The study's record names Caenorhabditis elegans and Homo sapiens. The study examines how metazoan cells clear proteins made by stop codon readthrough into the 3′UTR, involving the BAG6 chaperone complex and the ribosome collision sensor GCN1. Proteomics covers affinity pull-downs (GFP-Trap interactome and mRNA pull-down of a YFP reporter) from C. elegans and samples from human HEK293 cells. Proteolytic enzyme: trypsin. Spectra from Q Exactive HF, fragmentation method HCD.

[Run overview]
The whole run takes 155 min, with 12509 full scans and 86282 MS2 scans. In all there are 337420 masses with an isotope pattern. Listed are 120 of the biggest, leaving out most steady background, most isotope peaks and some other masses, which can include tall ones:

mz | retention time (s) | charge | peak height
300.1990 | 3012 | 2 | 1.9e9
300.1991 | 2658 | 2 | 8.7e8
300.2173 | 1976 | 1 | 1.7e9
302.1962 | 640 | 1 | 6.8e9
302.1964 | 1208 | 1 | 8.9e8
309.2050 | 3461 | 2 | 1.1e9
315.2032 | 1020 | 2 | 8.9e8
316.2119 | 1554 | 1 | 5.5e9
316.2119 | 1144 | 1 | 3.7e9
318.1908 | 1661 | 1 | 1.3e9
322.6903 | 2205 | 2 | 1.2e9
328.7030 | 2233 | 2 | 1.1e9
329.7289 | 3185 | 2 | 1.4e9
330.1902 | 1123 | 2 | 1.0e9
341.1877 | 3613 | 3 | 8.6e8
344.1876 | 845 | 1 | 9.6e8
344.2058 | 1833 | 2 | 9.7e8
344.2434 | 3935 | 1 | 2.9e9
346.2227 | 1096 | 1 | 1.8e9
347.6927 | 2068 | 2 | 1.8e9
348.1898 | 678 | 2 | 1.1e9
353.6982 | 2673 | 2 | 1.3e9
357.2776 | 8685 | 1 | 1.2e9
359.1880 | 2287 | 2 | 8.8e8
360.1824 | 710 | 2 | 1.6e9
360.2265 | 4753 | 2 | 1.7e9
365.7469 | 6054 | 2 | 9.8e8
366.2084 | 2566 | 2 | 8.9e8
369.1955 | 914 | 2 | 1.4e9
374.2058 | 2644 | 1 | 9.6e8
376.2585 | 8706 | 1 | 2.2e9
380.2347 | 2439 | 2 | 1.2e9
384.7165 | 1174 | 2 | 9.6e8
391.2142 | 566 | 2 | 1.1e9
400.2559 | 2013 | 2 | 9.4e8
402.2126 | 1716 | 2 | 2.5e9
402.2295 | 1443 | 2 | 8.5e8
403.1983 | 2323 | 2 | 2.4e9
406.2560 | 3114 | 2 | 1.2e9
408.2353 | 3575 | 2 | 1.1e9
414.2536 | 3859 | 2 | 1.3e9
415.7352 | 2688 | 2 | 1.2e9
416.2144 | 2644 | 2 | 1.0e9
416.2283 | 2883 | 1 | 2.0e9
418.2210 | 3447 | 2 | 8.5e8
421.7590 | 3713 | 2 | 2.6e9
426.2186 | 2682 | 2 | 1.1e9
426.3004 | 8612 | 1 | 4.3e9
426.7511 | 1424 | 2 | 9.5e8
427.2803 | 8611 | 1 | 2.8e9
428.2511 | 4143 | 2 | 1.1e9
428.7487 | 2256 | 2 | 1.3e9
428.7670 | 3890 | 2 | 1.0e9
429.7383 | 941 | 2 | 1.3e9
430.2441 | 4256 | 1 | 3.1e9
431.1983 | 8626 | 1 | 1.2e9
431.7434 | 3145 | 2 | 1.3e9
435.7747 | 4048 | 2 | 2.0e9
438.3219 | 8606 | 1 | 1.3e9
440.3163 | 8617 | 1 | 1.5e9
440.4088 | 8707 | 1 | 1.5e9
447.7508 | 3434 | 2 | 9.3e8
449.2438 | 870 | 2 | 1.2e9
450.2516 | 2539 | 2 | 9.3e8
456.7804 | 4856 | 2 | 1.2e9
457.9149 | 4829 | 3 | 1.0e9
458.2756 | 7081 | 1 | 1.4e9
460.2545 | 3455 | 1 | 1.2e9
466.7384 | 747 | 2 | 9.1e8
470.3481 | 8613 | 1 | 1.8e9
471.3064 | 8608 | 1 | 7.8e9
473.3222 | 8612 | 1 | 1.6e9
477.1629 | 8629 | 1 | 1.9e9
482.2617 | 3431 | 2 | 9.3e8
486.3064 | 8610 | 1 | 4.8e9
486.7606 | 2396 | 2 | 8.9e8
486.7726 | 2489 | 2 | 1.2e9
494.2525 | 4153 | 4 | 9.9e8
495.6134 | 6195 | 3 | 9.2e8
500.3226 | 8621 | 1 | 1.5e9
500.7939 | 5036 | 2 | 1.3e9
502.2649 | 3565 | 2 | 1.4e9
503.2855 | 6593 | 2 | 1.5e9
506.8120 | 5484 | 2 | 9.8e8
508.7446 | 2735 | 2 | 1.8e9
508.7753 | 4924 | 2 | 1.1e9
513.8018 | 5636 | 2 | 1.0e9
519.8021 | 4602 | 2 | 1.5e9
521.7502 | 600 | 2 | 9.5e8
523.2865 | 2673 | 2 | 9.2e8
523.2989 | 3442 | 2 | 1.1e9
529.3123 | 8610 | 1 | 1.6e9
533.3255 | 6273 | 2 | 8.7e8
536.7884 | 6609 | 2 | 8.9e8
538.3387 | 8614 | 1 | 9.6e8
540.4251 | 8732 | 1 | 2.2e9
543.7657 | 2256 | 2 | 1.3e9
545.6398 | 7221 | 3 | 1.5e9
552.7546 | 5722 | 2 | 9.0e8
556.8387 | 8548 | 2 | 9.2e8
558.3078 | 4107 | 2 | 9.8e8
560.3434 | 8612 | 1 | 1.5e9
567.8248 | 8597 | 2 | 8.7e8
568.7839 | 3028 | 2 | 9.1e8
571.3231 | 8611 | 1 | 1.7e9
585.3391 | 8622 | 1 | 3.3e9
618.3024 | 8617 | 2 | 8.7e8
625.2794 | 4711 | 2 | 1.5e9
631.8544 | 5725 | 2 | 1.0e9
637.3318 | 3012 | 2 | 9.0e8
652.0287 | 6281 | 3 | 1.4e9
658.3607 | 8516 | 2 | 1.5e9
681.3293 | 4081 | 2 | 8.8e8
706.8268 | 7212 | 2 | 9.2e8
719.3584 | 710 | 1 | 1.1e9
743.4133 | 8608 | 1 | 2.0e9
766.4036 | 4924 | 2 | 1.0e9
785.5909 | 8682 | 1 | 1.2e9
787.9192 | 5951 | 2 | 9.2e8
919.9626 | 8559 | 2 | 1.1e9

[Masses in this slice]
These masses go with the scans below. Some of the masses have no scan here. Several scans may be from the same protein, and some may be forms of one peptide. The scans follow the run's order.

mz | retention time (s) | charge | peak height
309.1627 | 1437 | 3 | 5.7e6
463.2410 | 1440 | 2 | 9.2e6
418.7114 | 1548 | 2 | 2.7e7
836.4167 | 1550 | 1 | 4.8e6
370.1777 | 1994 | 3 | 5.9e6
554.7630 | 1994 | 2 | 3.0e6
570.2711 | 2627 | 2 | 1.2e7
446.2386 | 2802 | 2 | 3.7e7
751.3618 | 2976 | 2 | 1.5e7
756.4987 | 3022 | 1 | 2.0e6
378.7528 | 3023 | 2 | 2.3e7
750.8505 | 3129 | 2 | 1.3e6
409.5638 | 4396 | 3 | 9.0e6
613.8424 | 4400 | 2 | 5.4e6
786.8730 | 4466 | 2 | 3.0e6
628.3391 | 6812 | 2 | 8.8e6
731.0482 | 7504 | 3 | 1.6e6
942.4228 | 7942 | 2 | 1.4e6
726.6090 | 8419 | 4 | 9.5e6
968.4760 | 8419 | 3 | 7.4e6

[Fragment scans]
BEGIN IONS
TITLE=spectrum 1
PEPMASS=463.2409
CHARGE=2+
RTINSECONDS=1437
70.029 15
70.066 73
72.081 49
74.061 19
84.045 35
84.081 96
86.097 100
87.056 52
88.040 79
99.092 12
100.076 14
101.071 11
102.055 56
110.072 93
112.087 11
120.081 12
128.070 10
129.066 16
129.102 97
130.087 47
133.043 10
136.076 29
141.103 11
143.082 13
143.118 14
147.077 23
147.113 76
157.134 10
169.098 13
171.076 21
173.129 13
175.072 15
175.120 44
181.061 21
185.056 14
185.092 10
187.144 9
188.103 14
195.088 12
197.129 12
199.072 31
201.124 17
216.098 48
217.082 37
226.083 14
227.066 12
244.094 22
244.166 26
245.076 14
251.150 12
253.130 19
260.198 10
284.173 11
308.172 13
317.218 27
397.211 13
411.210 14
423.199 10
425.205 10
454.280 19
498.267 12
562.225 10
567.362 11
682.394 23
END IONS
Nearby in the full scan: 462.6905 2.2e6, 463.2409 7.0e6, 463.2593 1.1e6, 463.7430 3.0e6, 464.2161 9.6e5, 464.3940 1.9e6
Leading candidate: NEDLHGLK, 0.99
Source protein: Uncharacterized protein F54D1.6 (F54D1.6, Q20762)
Peak labels:
| m/z | ion |
|---|---|
| 84.045 | imm E-H2O |
| 84.081 | imm K-NH3 |
| 86.097 | imm L/I |
| 87.056 | a(1) |
| 88.040 | imm D |
| 102.055 | imm E |
| 110.072 | imm H |
| 129.102 | y(1)-H2O |
| 130.087 | y(1)-NH3 |
| 147.113 | y(1) |
| 216.098 | a(2) |
| 226.083 | b(2)-H2O |
| 227.066 | b(2)-NH3 |
| 244.094 | b(2) |
| 260.198 | y(2) |
| 308.172 | int. LHG |
| 317.218 | y(3) |
| 397.211 | y(7)-H2O^2+ |
| 423.199 | int. DLHG |
| 454.280 | y(4) |
| 567.362 | y(5) |
| 682.394 | y(6) |

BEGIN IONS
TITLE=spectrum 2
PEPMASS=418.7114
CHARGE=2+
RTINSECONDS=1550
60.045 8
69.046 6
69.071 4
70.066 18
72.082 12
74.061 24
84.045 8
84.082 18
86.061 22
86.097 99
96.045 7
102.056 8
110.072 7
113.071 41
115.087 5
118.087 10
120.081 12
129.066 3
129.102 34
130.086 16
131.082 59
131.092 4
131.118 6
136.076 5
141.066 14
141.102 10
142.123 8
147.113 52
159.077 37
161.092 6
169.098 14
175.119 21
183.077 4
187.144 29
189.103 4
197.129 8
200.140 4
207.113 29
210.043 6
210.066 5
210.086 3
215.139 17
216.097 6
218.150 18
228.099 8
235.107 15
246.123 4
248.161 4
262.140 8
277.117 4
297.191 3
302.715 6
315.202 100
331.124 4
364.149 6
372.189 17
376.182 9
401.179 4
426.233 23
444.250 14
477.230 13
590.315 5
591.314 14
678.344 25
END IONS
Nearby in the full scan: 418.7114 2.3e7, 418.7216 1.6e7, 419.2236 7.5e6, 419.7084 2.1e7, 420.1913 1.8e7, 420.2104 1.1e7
Leading candidate: GTSFEPAK, 0.99
Source protein: Probable electron transfer flavoprotein subunit alpha, mitochondrial (F27D4.1, Q93615)
Peak labels:
| m/z | ion |
|---|---|
| 60.045 | imm S |
| 70.066 | imm P |
| 74.061 | imm T |
| 84.045 | imm E-H2O |
| 84.082 | imm K-NH3 |
| 102.056 | imm E |
| 120.081 | imm F |
| 129.102 | y(1)-H2O |
| 130.086 | y(1)-NH3 |
| 131.082 | a(2) |
| 141.066 | b(2)-H2O |
| 141.102 | int. PA-CO |
| 147.113 | y(1) |
| 159.077 | b(2) |
| 169.098 | int. PA |
| 200.140 | y(2)-H2O |
| 207.113 | int. SF-CO |
| 218.150 | y(2) |
| 228.099 | b(3)-H2O |
| 235.107 | int. SF |
| 277.117 | int. FE |
| 297.191 | y(3)-H2O |
| 315.202 | y(3) |
| 364.149 | int. SFE |
| 426.233 | y(4)-H2O |
| 444.250 | y(4) |
| 591.314 | y(5) |
| 678.344 | y(6) |

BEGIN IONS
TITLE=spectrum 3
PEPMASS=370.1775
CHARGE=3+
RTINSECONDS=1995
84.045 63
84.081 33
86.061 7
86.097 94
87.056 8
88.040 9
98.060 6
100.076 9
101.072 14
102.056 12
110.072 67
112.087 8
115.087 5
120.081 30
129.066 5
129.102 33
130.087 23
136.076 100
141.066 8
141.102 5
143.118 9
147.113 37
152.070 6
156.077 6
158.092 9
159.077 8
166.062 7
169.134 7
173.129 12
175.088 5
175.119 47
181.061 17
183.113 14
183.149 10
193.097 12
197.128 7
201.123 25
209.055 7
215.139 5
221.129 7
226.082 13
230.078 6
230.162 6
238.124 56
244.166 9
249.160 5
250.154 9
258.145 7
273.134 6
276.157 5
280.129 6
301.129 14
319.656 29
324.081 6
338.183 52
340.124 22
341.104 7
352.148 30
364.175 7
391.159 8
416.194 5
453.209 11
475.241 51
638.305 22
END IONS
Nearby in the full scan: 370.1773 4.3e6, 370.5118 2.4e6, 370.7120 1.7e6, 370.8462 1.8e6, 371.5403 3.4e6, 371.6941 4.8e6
Leading candidate: QNDLYHYR, 0.99
Source protein: Uncharacterized protein F54D1.6 (F54D1.6, Q20762)
Peak labels:
| m/z | ion |
|---|---|
| 84.045 | imm Q-NH3 |
| 86.097 | imm L/I |
| 87.056 | imm N |
| 88.040 | imm D |
| 101.072 | a(1) |
| 110.072 | imm H |
| 112.087 | imm R-NH3 |
| 136.076 | imm Y |
| 158.092 | y(1)-NH3 |
| 175.119 | y(1) |
| 226.082 | b(2)-NH3 |
| 230.078 | int. ND |
| 238.124 | y(3)^2+ |
| 273.134 | int. YH-CO |
| 301.129 | int. YH |
| 319.656 | y(4)^2+ |
| 338.183 | y(2) |
| 340.124 | b(3)-H2O |
| 364.175 | prec-H2O^3+ |
| 453.209 | b(4)-H2O |
| 475.241 | y(3) |
| 638.305 | y(4) |

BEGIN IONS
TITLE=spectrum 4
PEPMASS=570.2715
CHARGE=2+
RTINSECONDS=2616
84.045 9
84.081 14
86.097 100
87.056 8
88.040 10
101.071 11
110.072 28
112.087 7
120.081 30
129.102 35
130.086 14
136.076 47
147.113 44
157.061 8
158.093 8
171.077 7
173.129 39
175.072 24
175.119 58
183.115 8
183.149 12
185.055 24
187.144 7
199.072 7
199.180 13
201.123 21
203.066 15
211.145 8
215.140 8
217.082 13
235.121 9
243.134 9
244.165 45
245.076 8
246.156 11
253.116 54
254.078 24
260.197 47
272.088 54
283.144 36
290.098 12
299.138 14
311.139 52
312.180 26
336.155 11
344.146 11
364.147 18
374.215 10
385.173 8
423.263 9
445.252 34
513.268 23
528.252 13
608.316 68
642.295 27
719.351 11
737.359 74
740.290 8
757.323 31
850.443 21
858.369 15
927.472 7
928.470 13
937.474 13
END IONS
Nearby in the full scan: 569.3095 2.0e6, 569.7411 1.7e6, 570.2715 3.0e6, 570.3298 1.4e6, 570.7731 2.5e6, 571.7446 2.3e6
Leading candidate: DSSLEYAQAR, 0.99
Source protein: Putative syntaxin-5 (syx-5, Q20797)
Peak labels:
| m/z | ion |
|---|---|
| 84.045 | imm E-H2O |
| 86.097 | imm L/I |
| 88.040 | a(1) |
| 101.071 | imm Q |
| 112.087 | imm R-NH3 |
| 136.076 | imm Y |
| 158.093 | y(1)-NH3 |
| 173.129 | int. SL-CO |
| 175.072 | a(2) |
| 175.119 | y(1) |
| 183.115 | int. SL-H2O |
| 185.055 | b(2)-H2O |
| 201.123 | int. SL |
| 203.066 | b(2) |
| 215.140 | int. LE-CO |
| 243.134 | int. LE |
| 246.156 | y(2) |
| 272.088 | b(3)-H2O |
| 290.098 | b(3) |
| 374.215 | y(3) |
| 385.173 | b(4)-H2O |
| 445.252 | y(4) |
| 608.316 | y(5) |
| 719.351 | y(6)-H2O |
| 737.359 | y(6) |
| 850.443 | y(7) |
| 937.474 | y(8) |

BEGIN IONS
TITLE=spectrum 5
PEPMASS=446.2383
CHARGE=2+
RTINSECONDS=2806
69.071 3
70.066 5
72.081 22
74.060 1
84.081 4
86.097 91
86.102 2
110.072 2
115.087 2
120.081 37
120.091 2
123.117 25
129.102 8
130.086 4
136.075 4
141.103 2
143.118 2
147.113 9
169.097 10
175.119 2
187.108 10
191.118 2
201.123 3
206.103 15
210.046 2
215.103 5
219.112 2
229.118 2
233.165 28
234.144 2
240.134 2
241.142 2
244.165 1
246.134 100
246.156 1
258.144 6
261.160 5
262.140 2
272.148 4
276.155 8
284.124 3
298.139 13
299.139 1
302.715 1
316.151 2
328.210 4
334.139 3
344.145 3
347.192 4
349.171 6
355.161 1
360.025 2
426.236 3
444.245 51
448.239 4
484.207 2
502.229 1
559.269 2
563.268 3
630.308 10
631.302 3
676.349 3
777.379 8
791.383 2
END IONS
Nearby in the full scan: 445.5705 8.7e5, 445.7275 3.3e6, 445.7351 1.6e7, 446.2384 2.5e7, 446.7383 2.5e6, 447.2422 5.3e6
Leading candidate: IFADPAEK at M+1, 0.99
Source protein: long-chain-fatty-acid--CoA ligase (acs-17, Q18660)
Peak labels:
| m/z | ion |
|---|---|
| 70.066 | imm P |
| 84.081 | imm K-NH3 |
| 86.097 | imm L/I |
| 120.081 | imm F |
| 129.102 | y(1)-H2O |
| 130.086 | y(1)-NH3 |
| 141.103 | int. PA-CO |
| 147.113 | y(1) |
| 169.097 | int. PA |
| 191.118 | int. FA-CO |
| 219.112 | int. FA |
| 233.165 | a(2) |
| 258.144 | y(2)-H2O |
| 261.160 | b(2) |
| 276.155 | y(2) |
| 284.124 | int. ADP |
| 298.139 | int. PAE |
| 334.139 | int. FAD |
| 347.192 | y(3) |
| 355.161 | int. ADPA |
| 426.236 | y(4)-H2O |
| 444.245 | y(4) |
| 559.269 | y(5) |
| 630.308 | y(6) |
| 777.379 | y(7) |

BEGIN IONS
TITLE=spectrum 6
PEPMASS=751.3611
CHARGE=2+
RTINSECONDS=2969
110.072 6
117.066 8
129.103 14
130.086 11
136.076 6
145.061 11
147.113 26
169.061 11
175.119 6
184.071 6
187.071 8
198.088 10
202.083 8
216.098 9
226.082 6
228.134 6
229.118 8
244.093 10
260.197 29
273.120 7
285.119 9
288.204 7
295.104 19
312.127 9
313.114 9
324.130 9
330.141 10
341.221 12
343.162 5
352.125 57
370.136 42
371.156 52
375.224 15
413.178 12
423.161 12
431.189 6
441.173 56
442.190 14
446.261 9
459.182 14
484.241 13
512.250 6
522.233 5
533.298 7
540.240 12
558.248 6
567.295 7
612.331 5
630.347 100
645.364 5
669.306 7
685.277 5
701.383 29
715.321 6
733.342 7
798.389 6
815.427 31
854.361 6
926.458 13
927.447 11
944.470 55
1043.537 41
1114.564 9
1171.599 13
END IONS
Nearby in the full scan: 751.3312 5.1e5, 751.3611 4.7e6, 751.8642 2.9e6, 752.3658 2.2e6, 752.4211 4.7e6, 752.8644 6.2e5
Leading candidate: EGGSGAVENAPSADIK, 0.99
Source protein: Probable electron transfer flavoprotein subunit alpha, mitochondrial (F27D4.1, Q93615)
Peak labels:
| m/z | ion |
|---|---|
| 117.066 | int. GS-CO |
| 129.103 | y(1)-H2O |
| 130.086 | y(1)-NH3 |
| 145.061 | int. GS |
| 147.113 | y(1) |
| 169.061 | b(2)-H2O |
| 184.071 | int. GGS-H2O |
| 187.071 | b(2) |
| 202.083 | int. GGS |
| 216.098 | a(3) |
| 226.082 | b(3)-H2O |
| 228.134 | int. GAV |
| 229.118 | int. VE |
| 244.093 | b(3) |
| 260.197 | y(2) |
| 273.120 | int. GSGA |
| 313.114 | b(4)-H2O |
| 343.162 | int. VEN |
| 370.136 | b(5)-H2O |
| 371.156 | int. PSAD |
| 375.224 | y(3) |
| 431.189 | a(6) |
| 441.173 | b(6)-H2O |
| 446.261 | y(4) |
| 459.182 | b(6) |
| 484.241 | int. PSADI |
| 533.298 | y(5) |
| 540.240 | b(7)-H2O |
| 558.248 | b(7) |
| 612.331 | y(6)-H2O |
| 630.347 | y(6) |
| 701.383 | y(7) |
| 815.427 | y(8) |
| 854.361 | b(10)-H2O |
| 926.458 | y(9)-H2O |
| 927.447 | y(9)-NH3 |
| 944.470 | y(9) |
| 1043.537 | y(10) |
| 1171.599 | y(12) |

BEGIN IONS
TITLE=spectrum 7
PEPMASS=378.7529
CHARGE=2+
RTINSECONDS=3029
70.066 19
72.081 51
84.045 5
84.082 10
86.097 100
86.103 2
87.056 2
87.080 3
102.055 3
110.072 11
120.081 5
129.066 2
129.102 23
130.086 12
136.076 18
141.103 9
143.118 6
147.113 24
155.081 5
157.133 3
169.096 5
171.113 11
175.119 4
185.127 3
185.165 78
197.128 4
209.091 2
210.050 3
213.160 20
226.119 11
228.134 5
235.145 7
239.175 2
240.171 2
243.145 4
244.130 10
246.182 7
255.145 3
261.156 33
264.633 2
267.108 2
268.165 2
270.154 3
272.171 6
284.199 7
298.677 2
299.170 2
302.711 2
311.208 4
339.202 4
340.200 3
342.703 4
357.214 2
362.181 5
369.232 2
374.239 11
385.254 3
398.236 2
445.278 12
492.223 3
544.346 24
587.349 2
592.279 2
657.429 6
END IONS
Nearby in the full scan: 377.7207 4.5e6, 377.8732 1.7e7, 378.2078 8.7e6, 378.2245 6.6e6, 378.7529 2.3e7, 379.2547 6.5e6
Leading candidate: VIVAINK, 0.95
Source protein: Probable electron transfer flavoprotein subunit alpha, mitochondrial (F27D4.1, Q93615)
Peak labels:
| m/z | ion |
|---|---|
| 72.081 | imm V |
| 84.082 | imm K-NH3 |
| 86.097 | imm L/I |
| 87.056 | imm N |
| 129.102 | y(1)-H2O |
| 130.086 | y(1)-NH3 |
| 143.118 | int. VA-CO |
| 147.113 | y(1) |
| 157.133 | int. AI-CO |
| 171.113 | int. VA |
| 185.127 | int. AI |
| 185.165 | a(2) |
| 213.160 | b(2) |
| 228.134 | int. IN |
| 243.145 | y(2)-H2O |
| 244.130 | y(2)-NH3 |
| 261.156 | y(2) |
| 284.199 | int. IVA |
| 299.170 | int. AIN |
| 357.214 | y(3)-NH3 |
| 374.239 | y(3) |
| 445.278 | y(4) |
| 544.346 | y(5) |
| 657.429 | y(6) |

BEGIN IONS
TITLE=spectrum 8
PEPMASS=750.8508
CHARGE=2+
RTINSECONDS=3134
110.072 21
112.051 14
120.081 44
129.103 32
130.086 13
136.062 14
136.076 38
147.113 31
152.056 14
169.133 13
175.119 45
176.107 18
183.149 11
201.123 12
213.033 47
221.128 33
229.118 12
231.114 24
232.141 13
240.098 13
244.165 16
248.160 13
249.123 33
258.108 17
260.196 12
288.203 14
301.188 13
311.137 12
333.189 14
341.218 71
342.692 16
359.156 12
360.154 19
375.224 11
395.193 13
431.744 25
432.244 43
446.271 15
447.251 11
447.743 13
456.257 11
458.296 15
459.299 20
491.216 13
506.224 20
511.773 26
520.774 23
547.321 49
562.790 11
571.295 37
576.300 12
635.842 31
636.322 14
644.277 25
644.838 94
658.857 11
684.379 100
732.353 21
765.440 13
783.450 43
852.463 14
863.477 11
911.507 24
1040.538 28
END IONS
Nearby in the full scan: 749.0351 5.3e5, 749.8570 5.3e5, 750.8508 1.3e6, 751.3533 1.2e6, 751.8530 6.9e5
Leading candidate: unknown

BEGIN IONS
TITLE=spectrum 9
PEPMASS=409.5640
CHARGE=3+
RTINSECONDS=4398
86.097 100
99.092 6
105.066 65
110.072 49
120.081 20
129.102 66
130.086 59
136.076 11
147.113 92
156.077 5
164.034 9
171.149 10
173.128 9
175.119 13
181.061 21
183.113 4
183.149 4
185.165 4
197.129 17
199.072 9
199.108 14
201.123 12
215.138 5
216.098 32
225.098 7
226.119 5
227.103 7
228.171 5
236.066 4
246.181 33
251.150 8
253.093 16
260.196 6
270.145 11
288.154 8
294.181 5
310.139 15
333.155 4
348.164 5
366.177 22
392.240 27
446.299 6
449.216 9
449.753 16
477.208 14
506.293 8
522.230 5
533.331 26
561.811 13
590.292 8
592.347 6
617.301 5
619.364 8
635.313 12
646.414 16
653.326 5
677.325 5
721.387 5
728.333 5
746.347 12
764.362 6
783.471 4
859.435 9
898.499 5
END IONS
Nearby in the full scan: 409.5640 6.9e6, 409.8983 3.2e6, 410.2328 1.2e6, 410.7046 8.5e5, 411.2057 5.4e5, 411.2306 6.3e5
Leading candidate: SQIDHLSSIVK, 0.99
Source protein: Putative syntaxin-5 (syx-5, Q20797)
Peak labels:
| m/z | ion |
|---|---|
| 86.097 | imm L/I |
| 110.072 | imm H |
| 129.102 | y(1)-H2O |
| 130.086 | y(1)-NH3 |
| 147.113 | y(1) |
| 173.128 | int. LS-CO |
| 183.113 | int. LS-H2O |
| 199.072 | b(2)-NH3 |
| 201.123 | int. LS |
| 215.138 | y(4)-NH3^2+ |
| 216.098 | b(2) |
| 225.098 | int. DH-CO |
| 228.171 | y(2)-H2O |
| 246.181 | y(2) |
| 251.150 | int. HL |
| 253.093 | int. DH |
| 270.145 | int. LSS-H2O |
| 288.154 | int. LSS |
| 366.177 | int. IDH |
| 392.240 | y(7)^2+ |
| 446.299 | y(4) |
| 449.753 | y(8)^2+ |
| 506.293 | y(9)^2+ |
| 533.331 | y(5) |
| 561.811 | y(10)-NH3^2+ |
| 646.414 | y(6) |
| 677.325 | b(6)-NH3 |
| 764.362 | b(7)-NH3 |
| 783.471 | y(7) |
| 898.499 | y(8) |

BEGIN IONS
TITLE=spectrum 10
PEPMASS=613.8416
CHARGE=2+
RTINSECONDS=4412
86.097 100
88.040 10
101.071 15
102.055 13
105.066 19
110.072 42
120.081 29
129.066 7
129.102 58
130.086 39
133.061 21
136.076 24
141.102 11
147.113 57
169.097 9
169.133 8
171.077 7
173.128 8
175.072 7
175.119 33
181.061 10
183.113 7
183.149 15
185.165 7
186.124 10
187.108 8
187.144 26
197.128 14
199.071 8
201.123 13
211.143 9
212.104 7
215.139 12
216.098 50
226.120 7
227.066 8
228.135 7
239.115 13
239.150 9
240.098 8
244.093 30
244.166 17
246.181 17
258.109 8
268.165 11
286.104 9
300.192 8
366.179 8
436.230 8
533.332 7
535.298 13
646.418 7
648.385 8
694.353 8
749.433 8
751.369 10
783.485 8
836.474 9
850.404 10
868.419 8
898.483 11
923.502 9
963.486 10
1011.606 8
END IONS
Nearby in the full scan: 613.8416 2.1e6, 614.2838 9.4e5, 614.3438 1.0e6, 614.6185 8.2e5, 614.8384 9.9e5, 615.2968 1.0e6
The same neutral mass as scan 9, at another charge and at about the same time. Shared peaks include that scan's b(2), y(1), y(2), y(5) and y(6).
Leading candidate: SQIDHLSSIVK, 0.99
Source protein: Putative syntaxin-5 (syx-5, Q20797)
Peak labels:
| m/z | ion |
|---|---|
| 86.097 | imm L/I |
| 88.040 | imm D |
| 101.071 | imm Q |
| 110.072 | imm H |
| 129.102 | y(1)-H2O |
| 130.086 | y(1)-NH3 |
| 147.113 | y(1) |
| 199.071 | b(2)-NH3 |
| 216.098 | b(2) |
| 246.181 | y(2) |
| 300.192 | int. SIV |
| 366.179 | int. IDH |
| 533.332 | y(5) |
| 646.418 | y(6) |
| 694.353 | b(6) |
| 850.404 | b(8)-H2O |
| 868.419 | b(8) |
| 963.486 | b(9)-H2O |

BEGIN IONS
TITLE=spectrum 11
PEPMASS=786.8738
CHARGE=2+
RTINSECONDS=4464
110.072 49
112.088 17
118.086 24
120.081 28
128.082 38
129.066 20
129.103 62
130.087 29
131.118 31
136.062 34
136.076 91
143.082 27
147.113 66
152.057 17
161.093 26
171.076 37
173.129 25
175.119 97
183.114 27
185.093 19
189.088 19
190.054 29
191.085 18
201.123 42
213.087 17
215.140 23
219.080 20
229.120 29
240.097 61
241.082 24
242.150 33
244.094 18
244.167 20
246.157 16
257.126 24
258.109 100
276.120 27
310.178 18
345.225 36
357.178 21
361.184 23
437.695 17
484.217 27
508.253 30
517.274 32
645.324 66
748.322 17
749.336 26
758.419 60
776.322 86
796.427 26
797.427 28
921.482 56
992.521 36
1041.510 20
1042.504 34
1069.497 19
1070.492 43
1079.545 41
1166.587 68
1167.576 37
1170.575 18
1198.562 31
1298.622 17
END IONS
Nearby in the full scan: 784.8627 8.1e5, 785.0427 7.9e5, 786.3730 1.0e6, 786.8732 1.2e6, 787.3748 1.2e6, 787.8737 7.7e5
Leading candidate: TSSMSSAYLQGDVAR, 0.99
Source protein: Uncharacterized protein F54D1.6 (F54D1.6, Q20762)
Peak labels:
| m/z | ion |
|---|---|
| 112.088 | imm R-NH3 |
| 136.076 | imm Y |
| 161.093 | a(2) |
| 171.076 | b(2)-H2O |
| 175.119 | y(1) |
| 189.088 | b(2) |
| 246.157 | y(2) |
| 258.109 | b(3)-H2O |
| 276.120 | b(3) |
| 345.225 | y(3) |
| 517.274 | y(5) |
| 758.419 | y(7) |
| 921.482 | y(8) |
| 992.521 | y(9) |
| 1079.545 | y(10) |
| 1166.587 | y(11) |

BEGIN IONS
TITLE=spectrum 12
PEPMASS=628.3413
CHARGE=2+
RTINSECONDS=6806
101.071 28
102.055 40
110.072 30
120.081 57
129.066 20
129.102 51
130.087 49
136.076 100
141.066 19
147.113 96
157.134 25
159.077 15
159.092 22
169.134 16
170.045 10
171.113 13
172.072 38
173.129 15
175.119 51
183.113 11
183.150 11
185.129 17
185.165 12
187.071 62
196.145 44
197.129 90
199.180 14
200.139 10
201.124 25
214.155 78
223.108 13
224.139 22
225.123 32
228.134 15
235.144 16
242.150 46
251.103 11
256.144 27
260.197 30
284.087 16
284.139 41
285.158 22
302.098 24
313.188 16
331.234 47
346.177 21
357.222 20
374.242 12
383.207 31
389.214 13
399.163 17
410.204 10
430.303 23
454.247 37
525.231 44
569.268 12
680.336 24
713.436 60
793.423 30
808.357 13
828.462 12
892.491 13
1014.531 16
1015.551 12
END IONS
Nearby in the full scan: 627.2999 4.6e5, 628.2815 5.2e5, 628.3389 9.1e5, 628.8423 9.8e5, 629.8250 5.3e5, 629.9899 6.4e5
Leading candidate: LSYVILNYDR, 0.90; else LSYVIINYDR, 0.10
The I/L forms fit the peaks equally well.
Source protein: Uncharacterized protein F54D1.6 (F54D1.6, Q20762) (or a close relative)
Peak labels for the first candidate:
| m/z | ion |
|---|---|
| 136.076 | imm Y |
| 173.129 | a(2) |
| 175.119 | y(1) |
| 183.113 | b(2)-H2O |
| 201.124 | b(2) |
| 346.177 | b(3)-H2O |
| 680.336 | y(5) |
| 793.423 | y(6) |
| 892.491 | y(7) |

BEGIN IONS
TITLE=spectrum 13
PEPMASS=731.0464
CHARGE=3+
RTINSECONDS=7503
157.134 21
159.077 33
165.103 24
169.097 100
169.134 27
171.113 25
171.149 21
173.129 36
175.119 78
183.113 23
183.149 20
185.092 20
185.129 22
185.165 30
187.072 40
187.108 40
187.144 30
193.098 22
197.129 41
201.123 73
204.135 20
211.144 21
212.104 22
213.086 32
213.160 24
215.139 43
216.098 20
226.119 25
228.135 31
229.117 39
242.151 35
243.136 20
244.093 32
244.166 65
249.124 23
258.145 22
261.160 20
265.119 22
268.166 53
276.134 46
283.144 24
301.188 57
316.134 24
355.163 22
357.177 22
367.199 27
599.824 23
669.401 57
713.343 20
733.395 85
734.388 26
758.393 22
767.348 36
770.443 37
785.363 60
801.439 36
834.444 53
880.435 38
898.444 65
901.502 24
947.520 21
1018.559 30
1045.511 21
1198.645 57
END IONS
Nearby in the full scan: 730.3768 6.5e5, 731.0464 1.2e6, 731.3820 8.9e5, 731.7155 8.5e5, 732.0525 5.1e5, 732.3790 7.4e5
Leading candidate: EYGHQGIIFQAITPAM(+15.99)VATK, 0.90
Source protein: Putative steroid dehydrogenase 1 (stdh-1, Q17703)
Peak labels:
| m/z | ion |
|---|---|
| 201.123 | y(4)-NH3^2+ |
| 265.119 | a(2) |
| 301.188 | y(3)-H2O |
| 316.134 | int. PAM(+15.99) |
| 367.199 | y(7)^2+ |
| 733.395 | y(7) |
| 767.348 | b(7)-H2O |
| 770.443 | y(8)-CH4SO |
| 785.363 | b(7) |
| 834.444 | y(8) |
| 880.435 | b(8)-H2O |
| 898.444 | b(8) |
| 947.520 | y(9) |
| 1018.559 | y(10) |
| 1045.511 | b(9) |

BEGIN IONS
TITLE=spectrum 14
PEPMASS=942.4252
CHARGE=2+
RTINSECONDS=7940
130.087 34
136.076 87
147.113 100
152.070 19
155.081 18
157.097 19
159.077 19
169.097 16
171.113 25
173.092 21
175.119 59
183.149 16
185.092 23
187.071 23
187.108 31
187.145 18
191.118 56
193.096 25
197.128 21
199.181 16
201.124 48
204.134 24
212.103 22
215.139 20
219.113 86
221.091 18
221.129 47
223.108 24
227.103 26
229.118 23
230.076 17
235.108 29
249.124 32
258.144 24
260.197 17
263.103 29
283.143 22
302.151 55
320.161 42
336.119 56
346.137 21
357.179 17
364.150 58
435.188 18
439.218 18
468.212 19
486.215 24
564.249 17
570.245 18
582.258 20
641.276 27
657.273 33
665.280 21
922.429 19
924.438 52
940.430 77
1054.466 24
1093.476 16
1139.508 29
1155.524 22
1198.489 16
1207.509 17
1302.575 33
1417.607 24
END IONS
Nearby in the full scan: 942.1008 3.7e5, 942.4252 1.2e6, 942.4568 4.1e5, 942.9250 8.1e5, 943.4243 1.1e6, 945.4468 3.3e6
Leading candidate: FATFDFTNP(+15.99)SVSDYEK, 0.55
Source protein: Putative steroid dehydrogenase 1 (stdh-1, Q17703), if the peptide is right
Peak labels:
| m/z | ion |
|---|---|
| 130.087 | y(1)-NH3 |
| 136.076 | imm Y |
| 147.113 | y(1) |
| 191.118 | a(2) |
| 219.113 | b(2) |
| 258.144 | y(2)-H2O |
| 302.151 | b(3)-H2O |
| 320.161 | b(3) |
| 346.137 | int. TFD-H2O |
| 364.150 | int. TFD |
| 435.188 | int. ATFD |
| 439.218 | y(3) |
| 564.249 | b(5)-H2O |
| 582.258 | b(5) |
| 641.276 | y(5) |
| 665.280 | int. P(+15.99)SVSDY |
| 922.429 | y(8)-H2O |
| 940.430 | y(8) |
| 1054.466 | y(9) |
| 1155.524 | y(10) |
| 1302.575 | y(11) |
| 1417.607 | y(12) |

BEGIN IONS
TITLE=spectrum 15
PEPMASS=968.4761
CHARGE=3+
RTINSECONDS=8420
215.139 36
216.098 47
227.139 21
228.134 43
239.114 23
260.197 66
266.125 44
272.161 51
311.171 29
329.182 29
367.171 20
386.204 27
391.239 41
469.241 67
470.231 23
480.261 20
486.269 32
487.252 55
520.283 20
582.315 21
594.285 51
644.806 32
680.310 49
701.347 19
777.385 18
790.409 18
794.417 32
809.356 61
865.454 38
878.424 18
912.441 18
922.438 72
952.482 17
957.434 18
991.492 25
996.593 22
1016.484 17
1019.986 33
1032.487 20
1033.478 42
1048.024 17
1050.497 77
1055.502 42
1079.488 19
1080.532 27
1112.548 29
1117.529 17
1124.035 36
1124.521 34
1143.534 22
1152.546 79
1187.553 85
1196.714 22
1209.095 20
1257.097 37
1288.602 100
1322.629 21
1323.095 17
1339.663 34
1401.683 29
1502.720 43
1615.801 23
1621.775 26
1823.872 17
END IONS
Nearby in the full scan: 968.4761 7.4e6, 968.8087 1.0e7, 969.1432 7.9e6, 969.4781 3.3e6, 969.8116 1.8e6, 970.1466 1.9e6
Leading candidate: SALNTIGHASQTTGYITHQIEC(+57.02)EMLK, 0.99
Source protein: Putative steroid dehydrogenase 1 (stdh-1, Q17703)
Peak labels:
| m/z | ion |
|---|---|
| 215.139 | int. TI |
| 216.098 | int. NT |
| 228.134 | int. LN |
| 239.114 | int. TH |
| 260.197 | y(2) |
| 266.125 | int. HQ |
| 272.161 | b(3) |
| 311.171 | int. LNT-H2O |
| 329.182 | int. LNT |
| 367.171 | int. THQ |
| 386.204 | b(4) |
| 391.239 | y(3) |
| 469.241 | b(5)-H2O |
| 470.231 | b(5)-NH3 |
| 480.261 | int. ITHQ |
| 487.252 | b(5) |
| 520.283 | y(4) |
| 594.285 | y(9)^2+ |
| 644.806 | y(10)^2+ |
| 680.310 | y(5) |
| 701.347 | y(11)^2+ |
| 777.385 | b(8)-NH3 |
| 794.417 | b(8) |
| 809.356 | y(6) |
| 865.454 | b(9) |
| 912.441 | y(15)^2+ |
| 922.438 | y(7) |
| 952.482 | b(10) |
| 991.492 | b(19)^2+ |
| 1019.986 | y(17)^2+ |
| 1032.487 | y(8)-H2O |
| 1033.478 | y(8)-NH3 |
| 1048.024 | b(20)^2+ |
| 1050.497 | y(8) |
| 1055.502 | y(18)^2+ |
| 1080.532 | b(11) |
| 1112.548 | b(21)^2+ |
| 1124.035 | y(19)^2+ |
| 1143.534 | y(20)-H2O^2+ |
| 1152.546 | y(20)^2+ |
| 1187.553 | y(9) |
| 1209.095 | y(21)^2+ |
| 1257.097 | b(23)^2+ |
| 1288.602 | y(10) |
| 1322.629 | b(24)^2+ |
| 1339.663 | b(14) |
| 1401.683 | y(11) |
| 1502.720 | b(15) |
| 1615.801 | b(16) |
| 1621.775 | y(13) |
| 1823.872 | y(15) |

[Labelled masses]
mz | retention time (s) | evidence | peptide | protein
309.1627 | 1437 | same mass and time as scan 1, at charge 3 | NEDLHGLK | F54D1.6
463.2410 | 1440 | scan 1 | NEDLHGLK | F54D1.6
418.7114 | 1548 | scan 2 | GTSFEPAK | F27D4.1
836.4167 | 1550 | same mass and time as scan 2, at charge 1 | GTSFEPAK | F27D4.1
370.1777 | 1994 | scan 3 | QNDLYHYR | F54D1.6
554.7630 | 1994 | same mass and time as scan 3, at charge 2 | QNDLYHYR | F54D1.6
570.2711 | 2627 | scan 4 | DSSLEYAQAR | syx-5
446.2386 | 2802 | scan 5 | IFADPAEK at M+1 | acs-17
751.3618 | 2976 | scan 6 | EGGSGAVENAPSADIK | F27D4.1
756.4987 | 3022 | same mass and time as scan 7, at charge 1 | VIVAINK | F27D4.1
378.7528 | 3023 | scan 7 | VIVAINK | F27D4.1
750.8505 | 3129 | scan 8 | unknown | -
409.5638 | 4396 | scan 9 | SQIDHLSSIVK | syx-5
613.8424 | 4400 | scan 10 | SQIDHLSSIVK | syx-5
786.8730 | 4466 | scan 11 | TSSMSSAYLQGDVAR | F54D1.6
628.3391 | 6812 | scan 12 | LSYVILNYDR | F54D1.6 (or a close relative)
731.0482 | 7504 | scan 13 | EYGHQGIIFQAITPAM(+15.99)VATK | stdh-1
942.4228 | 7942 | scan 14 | FATFDFTNP(+15.99)SVSDYEK (uncertain) | stdh-1, if the peptide is right
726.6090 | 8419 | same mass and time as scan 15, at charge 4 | SALNTIGHASQTTGYITHQIEC(+57.02)EMLK | stdh-1
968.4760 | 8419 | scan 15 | SALNTIGHASQTTGYITHQIEC(+57.02)EMLK | stdh-1

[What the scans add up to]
- Scans 1, 3, 11 and 12: 4 peptides of Uncharacterized protein F54D1.6 (F54D1.6, Q20762). These scans cover residues 272-281, 572-579, 1251-1265 and 1413-1420 of its 1423 residues. 1 of the peptides could also come from a close relative.
- Scans 2, 6 and 7: 3 peptides of Probable electron transfer flavoprotein subunit alpha, mitochondrial (F27D4.1, Q93615). These scans cover residues 171-194 and 296-302 of its 332 residues.
- Scans 4, 9 and 10: 2 peptides of Putative syntaxin-5 (syx-5, Q20797). These scans cover residues 182-192 and 318-327 of its 413 residues.
- Scans 13 and 15: 2 peptides of Putative steroid dehydrogenase 1 (stdh-1, Q17703). These scans cover residues 219-238 and 258-283 of its 314 residues. Scan 14 may belong here too.